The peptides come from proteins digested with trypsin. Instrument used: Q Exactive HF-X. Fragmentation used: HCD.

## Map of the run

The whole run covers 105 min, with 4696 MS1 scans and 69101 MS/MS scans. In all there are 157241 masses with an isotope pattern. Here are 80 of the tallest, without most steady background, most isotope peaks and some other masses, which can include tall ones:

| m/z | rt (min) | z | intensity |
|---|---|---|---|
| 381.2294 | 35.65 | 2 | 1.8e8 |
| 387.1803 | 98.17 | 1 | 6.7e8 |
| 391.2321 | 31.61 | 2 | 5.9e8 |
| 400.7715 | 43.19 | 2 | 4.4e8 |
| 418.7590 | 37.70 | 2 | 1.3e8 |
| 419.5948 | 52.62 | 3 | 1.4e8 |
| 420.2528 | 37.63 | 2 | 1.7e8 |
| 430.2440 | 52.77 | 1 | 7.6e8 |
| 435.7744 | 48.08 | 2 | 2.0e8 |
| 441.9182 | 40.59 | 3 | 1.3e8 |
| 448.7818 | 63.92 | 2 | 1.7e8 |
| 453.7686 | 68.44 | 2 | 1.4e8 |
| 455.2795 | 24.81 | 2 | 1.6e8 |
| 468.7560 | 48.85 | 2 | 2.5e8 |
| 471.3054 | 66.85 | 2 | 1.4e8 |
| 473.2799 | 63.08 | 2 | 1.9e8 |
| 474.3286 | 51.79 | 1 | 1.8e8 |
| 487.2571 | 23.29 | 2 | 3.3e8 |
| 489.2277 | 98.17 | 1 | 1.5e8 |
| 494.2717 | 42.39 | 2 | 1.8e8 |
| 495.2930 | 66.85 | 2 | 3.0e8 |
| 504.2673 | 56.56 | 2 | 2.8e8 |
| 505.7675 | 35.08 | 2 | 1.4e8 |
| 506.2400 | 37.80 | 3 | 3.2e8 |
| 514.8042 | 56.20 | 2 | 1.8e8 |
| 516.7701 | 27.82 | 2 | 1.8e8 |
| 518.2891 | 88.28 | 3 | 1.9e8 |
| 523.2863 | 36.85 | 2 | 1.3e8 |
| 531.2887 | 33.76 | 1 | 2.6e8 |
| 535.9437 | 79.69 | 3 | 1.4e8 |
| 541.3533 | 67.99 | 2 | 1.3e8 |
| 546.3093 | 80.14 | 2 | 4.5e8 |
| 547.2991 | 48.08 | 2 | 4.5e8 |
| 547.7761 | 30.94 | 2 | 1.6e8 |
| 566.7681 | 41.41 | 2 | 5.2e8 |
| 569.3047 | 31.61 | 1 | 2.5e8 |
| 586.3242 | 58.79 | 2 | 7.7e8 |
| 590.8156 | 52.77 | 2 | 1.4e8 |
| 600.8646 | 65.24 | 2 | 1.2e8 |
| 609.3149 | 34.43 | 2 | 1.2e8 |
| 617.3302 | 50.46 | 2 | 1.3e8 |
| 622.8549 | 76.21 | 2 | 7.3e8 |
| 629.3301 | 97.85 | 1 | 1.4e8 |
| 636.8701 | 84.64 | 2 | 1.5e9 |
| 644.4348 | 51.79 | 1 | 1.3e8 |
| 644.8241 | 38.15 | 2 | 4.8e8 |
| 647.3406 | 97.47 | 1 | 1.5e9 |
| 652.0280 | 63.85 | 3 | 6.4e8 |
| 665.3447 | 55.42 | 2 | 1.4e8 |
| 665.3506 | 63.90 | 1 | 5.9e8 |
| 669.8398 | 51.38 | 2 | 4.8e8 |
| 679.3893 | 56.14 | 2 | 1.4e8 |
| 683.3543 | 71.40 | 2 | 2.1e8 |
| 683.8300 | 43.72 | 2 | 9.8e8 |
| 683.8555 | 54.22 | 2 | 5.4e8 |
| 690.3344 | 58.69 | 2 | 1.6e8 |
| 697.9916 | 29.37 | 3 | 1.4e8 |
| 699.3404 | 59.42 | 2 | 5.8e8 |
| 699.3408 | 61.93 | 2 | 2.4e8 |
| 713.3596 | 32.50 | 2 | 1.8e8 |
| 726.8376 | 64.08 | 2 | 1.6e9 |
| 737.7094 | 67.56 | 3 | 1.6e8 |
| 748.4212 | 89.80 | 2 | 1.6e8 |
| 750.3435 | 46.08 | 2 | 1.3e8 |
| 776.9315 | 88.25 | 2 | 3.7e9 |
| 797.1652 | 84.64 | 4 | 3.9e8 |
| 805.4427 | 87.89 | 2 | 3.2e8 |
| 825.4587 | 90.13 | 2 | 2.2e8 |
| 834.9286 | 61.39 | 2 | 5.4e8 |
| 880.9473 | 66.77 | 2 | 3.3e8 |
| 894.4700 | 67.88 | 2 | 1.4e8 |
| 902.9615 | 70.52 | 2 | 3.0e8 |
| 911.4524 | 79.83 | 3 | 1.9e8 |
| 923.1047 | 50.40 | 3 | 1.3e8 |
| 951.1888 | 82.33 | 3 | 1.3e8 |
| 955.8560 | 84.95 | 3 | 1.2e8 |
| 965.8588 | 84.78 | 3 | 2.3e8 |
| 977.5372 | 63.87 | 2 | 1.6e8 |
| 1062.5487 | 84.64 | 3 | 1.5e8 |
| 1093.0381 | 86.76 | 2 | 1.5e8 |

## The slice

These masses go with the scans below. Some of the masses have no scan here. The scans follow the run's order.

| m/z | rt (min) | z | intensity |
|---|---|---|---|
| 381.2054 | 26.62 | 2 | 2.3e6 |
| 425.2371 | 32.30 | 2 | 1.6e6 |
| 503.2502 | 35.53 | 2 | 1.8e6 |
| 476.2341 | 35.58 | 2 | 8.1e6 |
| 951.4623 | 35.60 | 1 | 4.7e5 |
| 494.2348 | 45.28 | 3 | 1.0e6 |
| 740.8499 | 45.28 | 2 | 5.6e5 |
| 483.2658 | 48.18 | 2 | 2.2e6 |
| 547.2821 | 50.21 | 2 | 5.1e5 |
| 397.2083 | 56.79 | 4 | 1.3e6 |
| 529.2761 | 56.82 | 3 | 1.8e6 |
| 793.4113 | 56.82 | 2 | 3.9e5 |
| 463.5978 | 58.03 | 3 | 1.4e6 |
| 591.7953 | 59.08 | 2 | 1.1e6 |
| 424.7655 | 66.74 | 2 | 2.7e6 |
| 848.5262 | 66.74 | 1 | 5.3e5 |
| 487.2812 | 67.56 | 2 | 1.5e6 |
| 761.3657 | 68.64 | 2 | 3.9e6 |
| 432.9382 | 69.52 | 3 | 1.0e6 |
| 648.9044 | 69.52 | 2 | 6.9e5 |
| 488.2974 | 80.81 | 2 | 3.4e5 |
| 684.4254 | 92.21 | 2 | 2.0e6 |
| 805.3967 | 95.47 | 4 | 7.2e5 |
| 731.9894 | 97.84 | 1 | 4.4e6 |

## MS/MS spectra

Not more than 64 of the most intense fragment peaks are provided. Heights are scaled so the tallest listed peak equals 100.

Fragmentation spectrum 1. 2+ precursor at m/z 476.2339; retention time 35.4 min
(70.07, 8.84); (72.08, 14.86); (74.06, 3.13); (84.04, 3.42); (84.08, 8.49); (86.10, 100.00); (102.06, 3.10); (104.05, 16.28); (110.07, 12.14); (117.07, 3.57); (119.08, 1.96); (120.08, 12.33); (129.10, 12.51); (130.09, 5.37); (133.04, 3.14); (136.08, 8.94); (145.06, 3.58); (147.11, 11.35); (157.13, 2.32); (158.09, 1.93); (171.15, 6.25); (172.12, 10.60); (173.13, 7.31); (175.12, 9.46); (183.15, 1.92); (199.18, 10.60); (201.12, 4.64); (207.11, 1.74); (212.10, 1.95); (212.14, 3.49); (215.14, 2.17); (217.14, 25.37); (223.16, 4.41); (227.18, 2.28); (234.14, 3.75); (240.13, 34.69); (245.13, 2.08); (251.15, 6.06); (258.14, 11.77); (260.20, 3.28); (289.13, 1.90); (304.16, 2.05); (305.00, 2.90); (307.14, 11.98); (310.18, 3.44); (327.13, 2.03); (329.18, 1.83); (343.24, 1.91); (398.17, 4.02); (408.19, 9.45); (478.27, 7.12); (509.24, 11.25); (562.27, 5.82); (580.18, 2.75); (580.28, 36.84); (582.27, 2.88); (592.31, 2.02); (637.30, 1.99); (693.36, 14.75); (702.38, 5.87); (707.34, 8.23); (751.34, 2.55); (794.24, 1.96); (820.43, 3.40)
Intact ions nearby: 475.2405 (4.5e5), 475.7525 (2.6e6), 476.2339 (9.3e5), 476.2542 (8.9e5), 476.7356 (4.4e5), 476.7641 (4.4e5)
Peaks accounted for:
- 147.11: y1 +K
- 310.18: y2 +Y
- 478.27: y4 +PA
- 592.31: y5 +N
- 707.34: y6 +D
- 820.43: y7 +I
- 245.13: b2 +MI
- 129.10: y1-H2O
- 130.09: y1-NH3
- 217.14: a2
- 327.13: DNP internal
- 398.17: DNPA internal
- 70.07: immonium P
- 84.08: immonium K-NH3
- 86.10: immonium L/I
- 104.05: immonium M
- 136.08: immonium Y
Sequence: MIDNPAYK [very strong]

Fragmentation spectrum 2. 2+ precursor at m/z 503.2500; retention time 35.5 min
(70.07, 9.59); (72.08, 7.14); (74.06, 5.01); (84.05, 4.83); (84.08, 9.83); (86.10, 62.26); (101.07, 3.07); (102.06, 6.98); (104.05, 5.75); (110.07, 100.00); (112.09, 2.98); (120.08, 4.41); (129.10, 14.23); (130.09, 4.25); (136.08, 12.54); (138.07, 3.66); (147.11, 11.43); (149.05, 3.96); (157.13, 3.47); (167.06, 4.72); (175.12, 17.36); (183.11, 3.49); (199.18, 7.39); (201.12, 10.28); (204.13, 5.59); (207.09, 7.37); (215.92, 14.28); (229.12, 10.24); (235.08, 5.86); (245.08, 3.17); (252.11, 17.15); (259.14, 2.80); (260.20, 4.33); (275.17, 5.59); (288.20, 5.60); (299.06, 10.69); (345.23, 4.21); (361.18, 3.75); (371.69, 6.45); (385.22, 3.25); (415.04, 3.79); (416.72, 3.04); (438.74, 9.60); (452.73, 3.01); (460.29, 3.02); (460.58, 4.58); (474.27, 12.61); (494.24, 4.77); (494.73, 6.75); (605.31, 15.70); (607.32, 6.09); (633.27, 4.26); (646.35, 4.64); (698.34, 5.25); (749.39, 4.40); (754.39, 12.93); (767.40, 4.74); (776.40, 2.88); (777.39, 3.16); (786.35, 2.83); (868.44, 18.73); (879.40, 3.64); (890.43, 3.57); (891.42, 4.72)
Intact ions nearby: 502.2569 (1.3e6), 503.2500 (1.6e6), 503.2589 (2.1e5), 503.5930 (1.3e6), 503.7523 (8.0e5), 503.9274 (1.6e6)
Peaks accounted for:
- 175.12: y1 +R
- 607.32: y5
- 754.39: y6 +F
- 868.44: y7 +N
- 252.11: b2 +HN
- 259.14: y2-NH3
- 235.08: b2-NH3
- 494.24: precursor-H2O^2
- 494.73: precursor-NH3^2
- 72.08: immonium V
- 74.06: immonium T
- 104.05: immonium M
- 110.07: immonium H
- 112.09: immonium R-NH3
- 120.08: immonium F
Sequence: HNFTVMTR [strong]

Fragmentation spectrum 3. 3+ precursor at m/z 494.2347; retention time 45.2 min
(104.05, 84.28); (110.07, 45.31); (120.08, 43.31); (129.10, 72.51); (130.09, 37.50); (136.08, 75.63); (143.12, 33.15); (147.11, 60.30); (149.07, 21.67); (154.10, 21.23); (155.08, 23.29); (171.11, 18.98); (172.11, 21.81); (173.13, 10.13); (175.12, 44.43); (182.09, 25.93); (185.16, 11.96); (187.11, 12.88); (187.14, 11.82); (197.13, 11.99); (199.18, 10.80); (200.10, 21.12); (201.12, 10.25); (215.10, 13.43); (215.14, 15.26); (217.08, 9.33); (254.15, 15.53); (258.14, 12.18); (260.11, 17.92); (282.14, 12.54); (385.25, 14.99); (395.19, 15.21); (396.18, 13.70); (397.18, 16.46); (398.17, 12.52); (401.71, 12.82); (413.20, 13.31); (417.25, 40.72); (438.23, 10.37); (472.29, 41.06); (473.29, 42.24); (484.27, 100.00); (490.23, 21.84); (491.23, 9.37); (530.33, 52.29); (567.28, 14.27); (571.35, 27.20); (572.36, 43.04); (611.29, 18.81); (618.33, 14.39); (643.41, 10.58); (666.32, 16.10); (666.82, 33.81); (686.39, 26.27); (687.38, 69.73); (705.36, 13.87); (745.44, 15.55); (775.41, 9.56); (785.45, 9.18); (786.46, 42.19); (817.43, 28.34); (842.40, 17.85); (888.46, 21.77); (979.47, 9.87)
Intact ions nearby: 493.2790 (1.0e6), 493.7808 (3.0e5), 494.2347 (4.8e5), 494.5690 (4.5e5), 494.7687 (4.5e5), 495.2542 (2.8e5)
Peaks accounted for:
- 147.11: y1 +K
- 438.23: y3 +YQ
- 567.28: y4 +E
- 842.40: y6 +FQ
- 979.47: y7 +H
- 490.23: y7^2
- 611.29: y9^2 +LE
- 260.11: b2 +MQ
- 129.10: y1-H2O
- 130.09: y1-NH3
- 258.14: y2-NH3
- 413.20: y6-NH3^2
- 666.32: y10-H2O^2
- 666.82: y10-NH3^2
- 104.05: immonium M
- 110.07: immonium H
- 120.08: immonium F
- 136.08: immonium Y
Sequence: MQLEHFQEYQK [very strong]

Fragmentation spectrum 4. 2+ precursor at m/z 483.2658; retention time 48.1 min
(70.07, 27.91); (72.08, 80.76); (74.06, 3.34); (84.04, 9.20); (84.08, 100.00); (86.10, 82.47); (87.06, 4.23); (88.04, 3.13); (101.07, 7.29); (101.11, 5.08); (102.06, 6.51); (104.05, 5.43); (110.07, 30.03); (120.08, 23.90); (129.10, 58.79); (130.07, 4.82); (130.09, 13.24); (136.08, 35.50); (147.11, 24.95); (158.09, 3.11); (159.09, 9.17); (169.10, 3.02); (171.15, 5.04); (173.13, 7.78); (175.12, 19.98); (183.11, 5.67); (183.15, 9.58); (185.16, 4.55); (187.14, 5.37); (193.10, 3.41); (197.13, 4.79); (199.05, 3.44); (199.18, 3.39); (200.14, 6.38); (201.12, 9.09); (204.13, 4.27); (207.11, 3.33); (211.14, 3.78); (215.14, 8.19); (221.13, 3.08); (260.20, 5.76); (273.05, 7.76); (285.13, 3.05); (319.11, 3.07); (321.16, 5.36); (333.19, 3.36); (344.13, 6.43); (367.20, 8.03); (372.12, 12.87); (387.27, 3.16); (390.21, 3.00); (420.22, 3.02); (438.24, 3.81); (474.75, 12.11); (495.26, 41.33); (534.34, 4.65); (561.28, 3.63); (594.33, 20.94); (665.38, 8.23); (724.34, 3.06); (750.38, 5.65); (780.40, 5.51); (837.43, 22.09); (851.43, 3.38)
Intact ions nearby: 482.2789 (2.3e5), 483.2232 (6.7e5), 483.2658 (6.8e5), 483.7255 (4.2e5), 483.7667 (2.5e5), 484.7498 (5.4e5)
Peaks accounted for:
- 175.12: y1 +R
- 387.27: y3 +LV
- 534.34: y4 +F
- 665.38: y5 +M
- 333.19: y5^2
- 780.40: y6 +D
- 837.43: y7 +G
- 158.09: y1-NH3
- 169.10: b2-NH3
- 101.11: a1
- 474.75: precursor-NH3^2
- 72.08: immonium V
- 84.08: immonium K-NH3
- 86.10: immonium L/I
- 88.04: immonium D
- 104.05: immonium M
- 120.08: immonium F
Sequence: KGDMFLVR [very strong]

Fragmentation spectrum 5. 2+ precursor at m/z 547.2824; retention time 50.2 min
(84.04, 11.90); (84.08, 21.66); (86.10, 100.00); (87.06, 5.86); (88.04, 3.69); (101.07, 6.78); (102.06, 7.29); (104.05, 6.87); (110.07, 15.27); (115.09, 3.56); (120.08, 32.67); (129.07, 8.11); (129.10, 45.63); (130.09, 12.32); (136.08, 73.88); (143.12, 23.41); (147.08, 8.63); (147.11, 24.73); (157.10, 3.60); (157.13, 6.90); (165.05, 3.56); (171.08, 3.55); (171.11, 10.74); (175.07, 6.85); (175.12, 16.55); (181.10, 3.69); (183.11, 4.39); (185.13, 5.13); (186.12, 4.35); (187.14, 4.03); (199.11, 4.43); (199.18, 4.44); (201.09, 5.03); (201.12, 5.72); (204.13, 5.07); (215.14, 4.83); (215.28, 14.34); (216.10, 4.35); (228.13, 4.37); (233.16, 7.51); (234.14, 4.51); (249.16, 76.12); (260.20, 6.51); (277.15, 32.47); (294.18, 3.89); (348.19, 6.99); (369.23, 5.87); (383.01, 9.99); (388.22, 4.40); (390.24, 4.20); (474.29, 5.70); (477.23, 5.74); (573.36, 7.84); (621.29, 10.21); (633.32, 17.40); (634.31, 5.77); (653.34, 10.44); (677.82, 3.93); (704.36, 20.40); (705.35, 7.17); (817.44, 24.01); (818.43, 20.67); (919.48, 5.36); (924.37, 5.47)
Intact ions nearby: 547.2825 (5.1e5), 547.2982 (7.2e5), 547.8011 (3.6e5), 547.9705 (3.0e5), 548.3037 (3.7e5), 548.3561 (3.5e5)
Peaks accounted for:
- 147.11: y1 +K
- 260.20: y2 +I
- 474.29: y4 +DV
- 573.36: y5 +V
- 818.43: y7 +NM
- 919.48: y8 +T
- 175.07: b2 +SS
- 129.10: y1-H2O
- 130.09: y1-NH3
- 147.08: a2
- 84.08: immonium K-NH3
- 86.10: immonium L/I
- 87.06: immonium N
- 88.04: immonium D
- 104.05: immonium M
Sequence: SSTNMVDVIK [strong]

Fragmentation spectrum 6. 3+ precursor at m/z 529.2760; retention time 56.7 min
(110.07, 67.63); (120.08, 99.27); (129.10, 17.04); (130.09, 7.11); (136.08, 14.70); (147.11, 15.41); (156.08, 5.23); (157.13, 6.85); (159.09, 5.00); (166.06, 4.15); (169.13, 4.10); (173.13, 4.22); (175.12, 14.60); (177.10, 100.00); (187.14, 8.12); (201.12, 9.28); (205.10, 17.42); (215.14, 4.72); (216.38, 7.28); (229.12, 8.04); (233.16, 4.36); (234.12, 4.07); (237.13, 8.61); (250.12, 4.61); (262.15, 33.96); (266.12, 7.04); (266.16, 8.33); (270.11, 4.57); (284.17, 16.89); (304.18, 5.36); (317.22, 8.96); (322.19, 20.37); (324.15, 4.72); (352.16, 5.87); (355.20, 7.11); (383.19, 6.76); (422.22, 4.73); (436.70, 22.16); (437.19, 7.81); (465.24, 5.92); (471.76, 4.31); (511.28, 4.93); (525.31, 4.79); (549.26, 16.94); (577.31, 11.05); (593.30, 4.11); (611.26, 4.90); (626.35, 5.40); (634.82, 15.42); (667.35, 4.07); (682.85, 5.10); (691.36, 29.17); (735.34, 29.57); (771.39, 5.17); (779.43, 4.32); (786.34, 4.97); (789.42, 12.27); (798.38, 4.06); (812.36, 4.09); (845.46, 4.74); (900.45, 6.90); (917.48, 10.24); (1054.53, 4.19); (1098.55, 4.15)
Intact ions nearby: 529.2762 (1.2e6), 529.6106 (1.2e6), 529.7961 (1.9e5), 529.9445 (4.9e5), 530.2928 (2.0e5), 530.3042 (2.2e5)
Peaks accounted for:
- 147.11: y1 +K
- 284.17: y2 +H
- 525.31: y4 +LQ
- 789.42: y6 +YT
- 917.48: y7 +Q
- 1054.53: y8 +H
- 577.31: y9^2 +V
- 634.82: y10^2 +D
- 691.36: y11^2 +L
- 205.10: b2 +GF
- 129.10: y1-H2O
- 130.09: y1-NH3
- 266.16: y2-H2O
- 900.45: y7-NH3
- 682.85: y11-NH3^2
- 177.10: a2
- 187.14: TL-CO internal
- 201.12: LD-CO internal
- 215.14: TL internal
- 229.12: LD internal
- 237.13: VH internal
- 266.12: HQ internal
- 352.16: DVH internal
- 465.24: LDVH internal
- 110.07: immonium H
- 120.08: immonium F
- 136.08: immonium Y
Sequence: GFLDVHQYTLQHK [very strong]

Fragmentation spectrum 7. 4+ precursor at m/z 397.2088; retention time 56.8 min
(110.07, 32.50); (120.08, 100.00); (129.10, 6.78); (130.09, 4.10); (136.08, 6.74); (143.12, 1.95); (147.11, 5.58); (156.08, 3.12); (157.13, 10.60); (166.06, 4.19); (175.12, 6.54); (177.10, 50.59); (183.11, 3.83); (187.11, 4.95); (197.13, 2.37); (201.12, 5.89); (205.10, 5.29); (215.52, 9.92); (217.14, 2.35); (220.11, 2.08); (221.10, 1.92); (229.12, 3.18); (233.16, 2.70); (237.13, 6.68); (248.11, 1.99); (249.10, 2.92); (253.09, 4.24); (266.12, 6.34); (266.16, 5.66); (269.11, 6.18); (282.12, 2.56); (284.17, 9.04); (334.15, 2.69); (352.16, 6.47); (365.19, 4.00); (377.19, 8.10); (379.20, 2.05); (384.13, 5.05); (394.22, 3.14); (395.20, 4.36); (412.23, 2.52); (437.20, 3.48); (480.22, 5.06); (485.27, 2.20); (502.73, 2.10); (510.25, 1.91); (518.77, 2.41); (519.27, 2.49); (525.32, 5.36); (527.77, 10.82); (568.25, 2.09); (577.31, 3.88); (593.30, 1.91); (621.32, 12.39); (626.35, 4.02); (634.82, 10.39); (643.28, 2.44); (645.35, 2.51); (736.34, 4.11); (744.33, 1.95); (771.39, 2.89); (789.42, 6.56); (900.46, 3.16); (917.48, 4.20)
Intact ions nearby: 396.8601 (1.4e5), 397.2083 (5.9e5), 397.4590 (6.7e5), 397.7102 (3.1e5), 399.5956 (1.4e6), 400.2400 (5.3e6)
The same neutral mass as scan 6, in a different charge state and at about the same time. Recurring here: that scan's b2, y1, y2, y4, y6, y7, y9^2 and y10^2.
Peaks accounted for:
- 147.11: y1 +K
- 284.17: y2 +H
- 412.23: y3 +Q
- 525.32: y4 +L
- 789.42: y6 +YT
- 917.48: y7 +Q
- 527.77: y8^2 +H
- 577.31: y9^2 +V
- 634.82: y10^2 +D
- 205.10: b2 +GF
- 129.10: y1-H2O
- 130.09: y1-NH3
- 266.16: y2-H2O
- 394.22: y3-H2O
- 395.20: y3-NH3
- 900.46: y7-NH3
- 518.77: y8-H2O^2
- 519.27: y8-NH3^2
- 177.10: a2
- 201.12: LD-CO internal
- 229.12: LD internal
- 237.13: VH internal
- 266.12: HQ internal
- 365.19: VHQ internal
- 379.20: LQH internal
- 480.22: DVHQ internal
- 110.07: immonium H
- 120.08: immonium F
- 136.08: immonium Y
Sequence: GFLDVHQYTLQHK [very strong]

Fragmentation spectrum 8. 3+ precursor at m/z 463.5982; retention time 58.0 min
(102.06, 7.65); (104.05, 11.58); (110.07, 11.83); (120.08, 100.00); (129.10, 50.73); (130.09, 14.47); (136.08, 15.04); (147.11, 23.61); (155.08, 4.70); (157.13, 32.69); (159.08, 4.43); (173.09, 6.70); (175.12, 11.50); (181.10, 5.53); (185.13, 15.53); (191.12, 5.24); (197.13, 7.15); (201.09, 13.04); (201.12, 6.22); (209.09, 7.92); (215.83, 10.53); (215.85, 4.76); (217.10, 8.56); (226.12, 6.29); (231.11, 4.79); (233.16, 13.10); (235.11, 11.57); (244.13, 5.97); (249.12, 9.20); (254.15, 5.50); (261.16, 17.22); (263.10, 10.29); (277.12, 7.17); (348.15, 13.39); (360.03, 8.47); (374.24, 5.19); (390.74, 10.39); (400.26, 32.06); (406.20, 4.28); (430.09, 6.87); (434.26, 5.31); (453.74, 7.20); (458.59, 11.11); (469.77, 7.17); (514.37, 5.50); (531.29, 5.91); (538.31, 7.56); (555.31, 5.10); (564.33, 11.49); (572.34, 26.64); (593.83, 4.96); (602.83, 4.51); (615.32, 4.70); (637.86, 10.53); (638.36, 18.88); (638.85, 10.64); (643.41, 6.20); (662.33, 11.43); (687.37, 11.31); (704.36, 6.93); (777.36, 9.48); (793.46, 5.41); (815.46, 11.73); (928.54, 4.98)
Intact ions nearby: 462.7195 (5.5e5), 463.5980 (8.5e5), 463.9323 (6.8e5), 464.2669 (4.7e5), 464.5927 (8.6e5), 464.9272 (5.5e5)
Peaks accounted for: nothing assigned
Sequence: unassigned

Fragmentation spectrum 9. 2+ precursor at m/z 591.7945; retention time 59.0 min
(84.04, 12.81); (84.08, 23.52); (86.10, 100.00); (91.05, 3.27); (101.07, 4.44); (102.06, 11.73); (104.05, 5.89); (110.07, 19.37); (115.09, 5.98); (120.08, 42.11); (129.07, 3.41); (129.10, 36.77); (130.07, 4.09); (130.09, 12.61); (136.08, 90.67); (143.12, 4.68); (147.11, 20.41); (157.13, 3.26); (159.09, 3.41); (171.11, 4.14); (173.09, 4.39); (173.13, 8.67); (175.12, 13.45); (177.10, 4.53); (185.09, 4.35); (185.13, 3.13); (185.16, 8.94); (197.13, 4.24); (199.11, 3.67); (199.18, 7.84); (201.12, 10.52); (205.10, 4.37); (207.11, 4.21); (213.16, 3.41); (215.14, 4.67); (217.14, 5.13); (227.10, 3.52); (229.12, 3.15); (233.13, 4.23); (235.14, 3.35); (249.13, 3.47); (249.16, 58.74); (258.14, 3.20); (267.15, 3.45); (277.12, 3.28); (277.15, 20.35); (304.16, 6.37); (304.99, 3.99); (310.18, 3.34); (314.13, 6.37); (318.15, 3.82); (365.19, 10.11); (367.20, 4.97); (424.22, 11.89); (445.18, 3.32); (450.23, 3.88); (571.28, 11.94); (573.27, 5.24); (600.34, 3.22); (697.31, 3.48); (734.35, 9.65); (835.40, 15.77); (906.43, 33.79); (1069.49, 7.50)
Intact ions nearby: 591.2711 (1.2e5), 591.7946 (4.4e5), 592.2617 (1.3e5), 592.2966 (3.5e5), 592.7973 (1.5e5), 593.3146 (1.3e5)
Peaks accounted for:
- 147.11: y1 +K
- 310.18: y2 +Y
- 367.20: y3 +G
- 424.22: y4 +G
- 571.28: y5 +F
- 734.35: y6 +Y
- 835.40: y7 +T
- 906.43: y8 +A
- 1069.49: y9 +Y
- 277.15: b2 +LY
- 129.10: y1-H2O
- 130.09: y1-NH3
- 249.16: a2
- 173.09: AT internal
- 177.10: FG-CO internal
- 205.10: FG internal
- 84.08: immonium K-NH3
- 86.10: immonium L/I
- 120.08: immonium F
- 136.08: immonium Y
Sequence: LYATYFGGYK [very strong]

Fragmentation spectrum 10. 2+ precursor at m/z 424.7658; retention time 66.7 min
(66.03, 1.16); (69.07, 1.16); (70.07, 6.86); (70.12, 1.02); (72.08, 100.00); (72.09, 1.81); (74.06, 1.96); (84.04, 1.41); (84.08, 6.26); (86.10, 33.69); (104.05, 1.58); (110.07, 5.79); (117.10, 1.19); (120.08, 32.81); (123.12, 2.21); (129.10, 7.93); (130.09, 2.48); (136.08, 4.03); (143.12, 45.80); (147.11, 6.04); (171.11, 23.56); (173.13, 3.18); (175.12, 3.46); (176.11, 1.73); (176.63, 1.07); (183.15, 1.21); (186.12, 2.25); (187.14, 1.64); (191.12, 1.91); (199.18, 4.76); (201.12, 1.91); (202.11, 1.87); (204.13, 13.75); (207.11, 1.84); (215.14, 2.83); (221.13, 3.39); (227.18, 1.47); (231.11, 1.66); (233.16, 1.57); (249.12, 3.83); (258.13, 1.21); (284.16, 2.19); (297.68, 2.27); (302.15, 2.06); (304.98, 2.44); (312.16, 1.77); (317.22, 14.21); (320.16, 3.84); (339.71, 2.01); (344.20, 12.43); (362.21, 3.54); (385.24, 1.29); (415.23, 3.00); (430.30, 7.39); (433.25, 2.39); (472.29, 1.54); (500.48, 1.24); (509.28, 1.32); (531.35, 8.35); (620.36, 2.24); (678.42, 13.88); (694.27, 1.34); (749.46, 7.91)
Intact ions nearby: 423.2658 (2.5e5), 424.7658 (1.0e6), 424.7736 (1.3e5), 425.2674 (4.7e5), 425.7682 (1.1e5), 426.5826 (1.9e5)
Peaks accounted for:
- 147.11: y1 +K
- 204.13: y2 +G
- 317.22: y3 +L
- 430.30: y4 +L
- 531.35: y5 +T
- 678.42: y6 +F
- 339.71: y6^2
- 749.46: y7 +A
- 171.11: b2 +VA
- 129.10: y1-H2O
- 130.09: y1-NH3
- 186.12: y2-H2O
- 143.12: a2
- 187.14: TL-CO internal
- 199.18: LL-CO internal
- 215.14: TL internal
- 221.13: FT-CO internal
- 227.18: LL internal
- 231.11: FT-H2O internal
- 249.12: FT internal
- 302.15: AFT-H2O internal
- 320.16: AFT internal
- 344.20: FTL-H2O internal
- 362.21: FTL internal
- 385.24: TLLG internal
- 433.25: AFTL internal
- 72.08: immonium V
- 74.06: immonium T
- 84.08: immonium K-NH3
- 86.10: immonium L/I
- 120.08: immonium F
Sequence: VAFTLLGK [very strong]

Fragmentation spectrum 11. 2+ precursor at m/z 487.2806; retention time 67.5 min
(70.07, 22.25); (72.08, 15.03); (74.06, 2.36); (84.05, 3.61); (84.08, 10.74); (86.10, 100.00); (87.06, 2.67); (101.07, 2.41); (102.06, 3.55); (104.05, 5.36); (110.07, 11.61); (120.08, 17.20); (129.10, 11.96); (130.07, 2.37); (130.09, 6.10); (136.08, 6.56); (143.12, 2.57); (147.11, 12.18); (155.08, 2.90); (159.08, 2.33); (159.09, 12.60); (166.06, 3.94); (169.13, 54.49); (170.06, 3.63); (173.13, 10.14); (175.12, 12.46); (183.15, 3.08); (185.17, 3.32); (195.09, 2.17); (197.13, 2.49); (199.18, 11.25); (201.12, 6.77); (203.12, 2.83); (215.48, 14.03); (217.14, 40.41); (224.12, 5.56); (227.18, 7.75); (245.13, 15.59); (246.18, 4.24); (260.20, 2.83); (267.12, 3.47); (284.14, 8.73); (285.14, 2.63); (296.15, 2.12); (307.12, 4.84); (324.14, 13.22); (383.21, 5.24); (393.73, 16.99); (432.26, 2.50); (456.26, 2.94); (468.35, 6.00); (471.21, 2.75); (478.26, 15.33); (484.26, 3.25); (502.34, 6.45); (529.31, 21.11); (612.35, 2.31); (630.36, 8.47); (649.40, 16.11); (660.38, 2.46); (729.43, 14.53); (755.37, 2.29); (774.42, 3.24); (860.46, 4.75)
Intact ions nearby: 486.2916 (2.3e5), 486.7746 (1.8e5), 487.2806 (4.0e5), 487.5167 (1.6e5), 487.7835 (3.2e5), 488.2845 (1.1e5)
Peaks accounted for:
- 147.11: y1 +K
- 246.18: y2 +V
- 432.26: y3 +W
- 529.31: y4 +P
- 630.36: y5 +T
- 729.43: y6 +V
- 860.46: y7 +M
- 245.13: b2 +LM
- 129.10: y1-H2O
- 130.09: y1-NH3
- 612.35: y5-H2O
- 217.14: a2
- 173.13: VT-CO internal
- 201.12: VT internal
- 284.14: PW internal
- 383.21: PWV internal
- 484.26: VTPW internal
- 70.07: immonium P
- 72.08: immonium V
- 74.06: immonium T
- 84.08: immonium K-NH3
- 86.10: immonium L/I
- 104.05: immonium M
- 159.09: immonium W
Sequence: LMVTPWVK [very strong]

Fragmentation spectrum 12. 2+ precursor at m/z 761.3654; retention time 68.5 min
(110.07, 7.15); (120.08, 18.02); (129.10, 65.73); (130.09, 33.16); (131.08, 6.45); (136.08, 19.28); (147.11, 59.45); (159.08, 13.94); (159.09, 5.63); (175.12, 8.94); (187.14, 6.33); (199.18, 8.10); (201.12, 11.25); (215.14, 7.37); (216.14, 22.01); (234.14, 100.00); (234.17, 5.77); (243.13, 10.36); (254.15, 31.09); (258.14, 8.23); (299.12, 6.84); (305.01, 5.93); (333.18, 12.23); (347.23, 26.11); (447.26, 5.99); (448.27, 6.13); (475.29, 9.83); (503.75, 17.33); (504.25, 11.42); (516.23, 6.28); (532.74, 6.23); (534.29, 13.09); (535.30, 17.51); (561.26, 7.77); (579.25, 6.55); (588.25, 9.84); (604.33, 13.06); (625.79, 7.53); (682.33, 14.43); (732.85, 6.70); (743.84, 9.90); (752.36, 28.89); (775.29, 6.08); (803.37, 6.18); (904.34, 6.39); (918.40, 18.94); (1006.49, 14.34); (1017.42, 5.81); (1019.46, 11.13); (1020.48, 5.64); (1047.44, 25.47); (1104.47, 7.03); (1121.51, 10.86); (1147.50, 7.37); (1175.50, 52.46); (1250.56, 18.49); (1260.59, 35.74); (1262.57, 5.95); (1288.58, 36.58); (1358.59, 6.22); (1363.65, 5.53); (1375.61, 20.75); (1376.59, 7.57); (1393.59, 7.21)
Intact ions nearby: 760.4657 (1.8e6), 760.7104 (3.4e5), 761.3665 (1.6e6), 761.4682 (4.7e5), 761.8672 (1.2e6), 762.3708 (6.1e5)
Peaks accounted for:
- 147.11: y1 +K
- 234.14: y2 +S
- 347.23: y3 +L
- 475.29: y4 +Q
- 604.33: y5 +E
- 1006.49: y8 +MRD
- 503.75: y8^2
- 1121.51: y9 +D
- 561.26: y9^2
- 1250.56: y10 +E
- 625.79: y10^2
- 1363.65: y11 +L
- 682.33: y11^2
- 732.85: y12^2 +T
- 159.08: b2 +GT
- 516.23: b5 +LED
- 803.37: b7 +MR
- 918.40: b8 +D
- 1047.44: b9 +E
- 1175.50: b10 +Q
- 588.25: b10^2
- 1288.58: b11 +L
- 1375.61: b12 +S
- 129.10: y1-H2O
- 130.09: y1-NH3
- 216.14: y2-H2O
- 254.15: b3-H2O
- 579.25: b10-H2O^2
- 1358.59: b12-NH3
- 131.08: a2
- 1147.50: a10
- 1260.59: a11
- 752.36: precursor-H2O^2
- 187.14: TL-CO internal
- 201.12: LS internal
- 215.14: TL internal
- 243.13: LE internal
Sequence: GTLEDMRDEQLSK [very strong]

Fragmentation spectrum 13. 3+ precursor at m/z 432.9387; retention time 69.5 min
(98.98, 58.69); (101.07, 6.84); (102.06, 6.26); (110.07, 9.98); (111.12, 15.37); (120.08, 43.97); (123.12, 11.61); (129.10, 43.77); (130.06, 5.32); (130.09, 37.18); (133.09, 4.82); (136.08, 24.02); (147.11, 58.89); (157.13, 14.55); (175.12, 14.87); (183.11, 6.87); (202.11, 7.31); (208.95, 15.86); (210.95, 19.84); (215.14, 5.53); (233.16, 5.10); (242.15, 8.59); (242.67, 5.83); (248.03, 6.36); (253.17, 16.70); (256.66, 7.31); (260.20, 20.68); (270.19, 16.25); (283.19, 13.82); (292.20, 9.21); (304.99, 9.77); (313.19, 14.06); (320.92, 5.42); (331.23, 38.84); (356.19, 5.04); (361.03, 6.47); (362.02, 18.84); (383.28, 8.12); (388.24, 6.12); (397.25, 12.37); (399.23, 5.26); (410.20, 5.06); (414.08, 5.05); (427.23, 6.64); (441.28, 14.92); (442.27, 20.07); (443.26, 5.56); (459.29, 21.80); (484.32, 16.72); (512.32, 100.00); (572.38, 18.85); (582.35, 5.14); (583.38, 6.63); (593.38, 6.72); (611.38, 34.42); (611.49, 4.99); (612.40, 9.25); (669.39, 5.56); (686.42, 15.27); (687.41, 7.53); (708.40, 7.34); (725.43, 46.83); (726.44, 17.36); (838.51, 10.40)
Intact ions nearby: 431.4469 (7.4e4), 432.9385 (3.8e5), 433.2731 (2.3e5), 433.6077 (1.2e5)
Peaks accounted for:
- 147.11: y1 +K
- 260.20: y2 +L
- 331.23: y3 +A
- 459.29: y4 +Q
- 572.38: y5 +L
- 686.42: y6 +N
- 270.19: b2 +LR
- 383.28: b3 +L
- 512.32: b4 +E
- 256.66: b4^2
- 611.38: b5 +V
- 725.43: b6 +N
- 838.51: b7 +L
- 129.10: y1-H2O
- 130.09: y1-NH3
- 441.28: y4-H2O
- 442.27: y4-NH3
- 669.39: y6-NH3
- 253.17: b2-NH3
- 593.38: b5-H2O
- 708.40: b6-NH3
- 484.32: a4
- 242.15: LQ internal
- 313.19: LQA internal
- 356.19: NLQ internal
- 399.23: RLE internal
- 427.23: NLQA internal
- 101.07: immonium Q
- 102.06: immonium E
Sequence: LRLEVNLQALK [very strong]

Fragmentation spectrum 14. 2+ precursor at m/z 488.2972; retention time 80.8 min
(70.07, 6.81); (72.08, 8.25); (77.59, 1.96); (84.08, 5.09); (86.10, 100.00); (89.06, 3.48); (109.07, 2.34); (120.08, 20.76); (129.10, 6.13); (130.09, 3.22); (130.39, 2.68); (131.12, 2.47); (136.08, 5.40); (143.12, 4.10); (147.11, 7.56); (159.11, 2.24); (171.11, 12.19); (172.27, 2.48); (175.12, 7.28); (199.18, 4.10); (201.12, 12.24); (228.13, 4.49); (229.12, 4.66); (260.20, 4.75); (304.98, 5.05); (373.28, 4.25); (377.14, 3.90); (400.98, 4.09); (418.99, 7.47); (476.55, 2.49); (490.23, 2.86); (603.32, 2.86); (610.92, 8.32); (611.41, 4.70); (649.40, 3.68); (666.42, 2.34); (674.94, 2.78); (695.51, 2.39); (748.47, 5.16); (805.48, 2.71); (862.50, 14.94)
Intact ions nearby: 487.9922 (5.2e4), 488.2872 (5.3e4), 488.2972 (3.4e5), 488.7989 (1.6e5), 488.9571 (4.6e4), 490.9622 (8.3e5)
Peaks accounted for:
- 147.11: y1 +K
- 260.20: y2 +L
- 373.28: y3 +L
- 748.47: y6 +FDI
- 805.48: y7 +G
- 862.50: y8 +G
- 171.11: b2 +LG
- 228.13: b3 +G
- 490.23: b5 +FD
- 603.32: b6 +I
- 129.10: y1-H2O
- 130.09: y1-NH3
- 143.12: a2
- 201.12: DI-CO internal
- 229.12: DI internal
- 377.14: GGFD internal
- 84.08: immonium K-NH3
- 86.10: immonium L/I
- 120.08: immonium F
Sequence: LGGFDILLK [very strong]

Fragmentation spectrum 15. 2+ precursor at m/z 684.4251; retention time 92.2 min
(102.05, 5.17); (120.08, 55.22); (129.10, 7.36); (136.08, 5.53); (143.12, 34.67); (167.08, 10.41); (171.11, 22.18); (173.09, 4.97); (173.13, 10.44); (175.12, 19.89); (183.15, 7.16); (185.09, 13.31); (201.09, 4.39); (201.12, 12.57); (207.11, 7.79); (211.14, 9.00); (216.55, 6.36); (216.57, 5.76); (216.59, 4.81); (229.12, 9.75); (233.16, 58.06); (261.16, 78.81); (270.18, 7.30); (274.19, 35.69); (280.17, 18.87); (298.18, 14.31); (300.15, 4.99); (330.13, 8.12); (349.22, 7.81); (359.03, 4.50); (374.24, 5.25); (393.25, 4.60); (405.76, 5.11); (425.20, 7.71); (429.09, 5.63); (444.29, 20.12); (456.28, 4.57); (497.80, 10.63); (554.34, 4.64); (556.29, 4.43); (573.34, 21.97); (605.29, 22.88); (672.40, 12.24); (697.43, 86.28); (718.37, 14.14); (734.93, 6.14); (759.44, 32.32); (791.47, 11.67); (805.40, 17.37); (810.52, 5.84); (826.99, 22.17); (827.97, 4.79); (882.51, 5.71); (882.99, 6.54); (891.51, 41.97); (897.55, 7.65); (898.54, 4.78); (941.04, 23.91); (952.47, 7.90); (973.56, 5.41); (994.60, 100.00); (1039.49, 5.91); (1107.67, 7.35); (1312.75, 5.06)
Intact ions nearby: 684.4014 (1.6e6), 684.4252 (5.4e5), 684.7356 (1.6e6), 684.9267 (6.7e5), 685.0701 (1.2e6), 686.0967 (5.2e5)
Peaks accounted for:
- 175.12: y1 +R
- 444.29: y4 +GVL
- 697.43: y7 +PGV
- 349.22: y7^2
- 810.52: y8 +I
- 405.76: y8^2
- 897.55: y9 +S
- 994.60: y10 +P
- 497.80: y10^2
- 554.34: y11^2 +L
- 261.16: b2 +IF
- 374.24: b3 +L
- 233.16: a2
- 167.08: PS-H2O internal
- 173.13: SI-CO internal
- 183.15: LP-CO internal
- 185.09: PS internal
- 201.12: SI internal
- 211.14: LP internal
- 280.17: LPS-H2O internal
- 298.18: LPS internal
- 120.08: immonium F
Sequence: IFLPSIPGVGVLR [very strong]
Apparently also in the isolation window: GIVEALRPLETLSVEGLVR, 3+, precursor 684.40. Ions: b2 171.11, b3 270.18, y2 274.19, y5 573.34, y6 672.40, y7 759.44, y9 973.56, y12 1312.75

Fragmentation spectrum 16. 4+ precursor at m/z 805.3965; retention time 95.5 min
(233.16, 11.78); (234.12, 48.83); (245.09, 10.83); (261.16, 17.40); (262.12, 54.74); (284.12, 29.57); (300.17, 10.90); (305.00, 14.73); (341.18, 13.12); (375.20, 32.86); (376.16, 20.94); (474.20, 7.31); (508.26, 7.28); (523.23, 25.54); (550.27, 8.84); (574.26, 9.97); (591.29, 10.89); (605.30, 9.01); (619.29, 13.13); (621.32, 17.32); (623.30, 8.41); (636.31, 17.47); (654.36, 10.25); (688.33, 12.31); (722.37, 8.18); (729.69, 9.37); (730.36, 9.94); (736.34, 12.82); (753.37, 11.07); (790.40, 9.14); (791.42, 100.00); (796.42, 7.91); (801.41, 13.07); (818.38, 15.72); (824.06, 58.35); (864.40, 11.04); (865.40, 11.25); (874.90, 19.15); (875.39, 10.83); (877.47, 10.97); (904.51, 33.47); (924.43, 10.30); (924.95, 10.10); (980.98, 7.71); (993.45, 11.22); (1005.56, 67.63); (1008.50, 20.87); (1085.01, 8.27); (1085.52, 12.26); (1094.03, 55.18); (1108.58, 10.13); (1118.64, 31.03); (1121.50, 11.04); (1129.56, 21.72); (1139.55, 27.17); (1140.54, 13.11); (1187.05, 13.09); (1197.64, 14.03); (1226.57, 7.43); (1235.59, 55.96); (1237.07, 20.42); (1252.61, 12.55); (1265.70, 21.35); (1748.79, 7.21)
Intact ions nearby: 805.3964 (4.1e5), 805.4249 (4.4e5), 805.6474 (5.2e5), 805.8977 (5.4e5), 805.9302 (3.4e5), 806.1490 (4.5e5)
Peaks accounted for:
- 550.27: y4
- 621.32: y5 +A
- 736.34: y6 +D
- 864.40: y7 +Q
- 993.45: y8 +E
- 1121.50: y9 +Q
- 1748.79: y14
- 874.90: y14^2
- 924.43: y15^2 +V
- 980.98: y16^2 +L
- 1094.03: y18^2 +PE
- 729.69: y18^3
- 753.37: y19^3 +A
- 1187.05: y20^2 +D
- 1235.59: y21^2 +P
- 824.06: y21^3
- 262.12: b2 +NF
- 376.16: b3 +N
- 523.23: b4 +F
- 636.31: b5 +L
- 1129.56: b10
- 1085.01: y18-H2O^2
- 1085.52: y18-NH3^2
- 1226.57: y21-H2O^2
- 245.09: b2-NH3
- 619.29: b5-NH3
- 234.12: a2
- 233.16: FL-CO internal
- 261.16: FL internal
- 284.12: PDA internal
- 375.20: NFL internal
- 623.30: PDAPEL internal
- 865.40: y7 iso1
Sequence: NFNFLIPDAPELVHTFLEQEQDASC[+57.0215]KR [very strong]

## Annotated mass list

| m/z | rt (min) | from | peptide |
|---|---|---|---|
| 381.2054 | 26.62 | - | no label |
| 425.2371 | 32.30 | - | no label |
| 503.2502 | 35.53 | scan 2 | HNFTVMTR |
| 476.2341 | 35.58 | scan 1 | MIDNPAYK |
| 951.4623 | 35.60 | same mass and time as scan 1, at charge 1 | MIDNPAYK |
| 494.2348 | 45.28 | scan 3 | MQLEHFQEYQK |
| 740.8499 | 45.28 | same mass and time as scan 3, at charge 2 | MQLEHFQEYQK |
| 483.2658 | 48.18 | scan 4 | KGDMFLVR |
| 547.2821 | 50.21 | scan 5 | SSTNMVDVIK |
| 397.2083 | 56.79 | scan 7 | GFLDVHQYTLQHK |
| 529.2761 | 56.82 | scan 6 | GFLDVHQYTLQHK |
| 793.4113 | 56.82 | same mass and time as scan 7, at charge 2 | GFLDVHQYTLQHK |
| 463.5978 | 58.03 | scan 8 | no label |
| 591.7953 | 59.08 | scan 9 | LYATYFGGYK |
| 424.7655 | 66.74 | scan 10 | VAFTLLGK |
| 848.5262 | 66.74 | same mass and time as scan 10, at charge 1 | VAFTLLGK |
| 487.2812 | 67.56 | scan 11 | LMVTPWVK |
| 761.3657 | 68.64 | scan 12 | GTLEDMRDEQLSK |
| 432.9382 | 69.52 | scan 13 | LRLEVNLQALK |
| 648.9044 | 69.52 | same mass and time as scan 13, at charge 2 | LRLEVNLQALK |
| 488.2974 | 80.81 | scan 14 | LGGFDILLK |
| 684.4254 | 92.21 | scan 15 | IFLPSIPGVGVLR |
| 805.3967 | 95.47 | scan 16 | NFNFLIPDAPELVHTFLEQEQDASC[+57.0215]KR |
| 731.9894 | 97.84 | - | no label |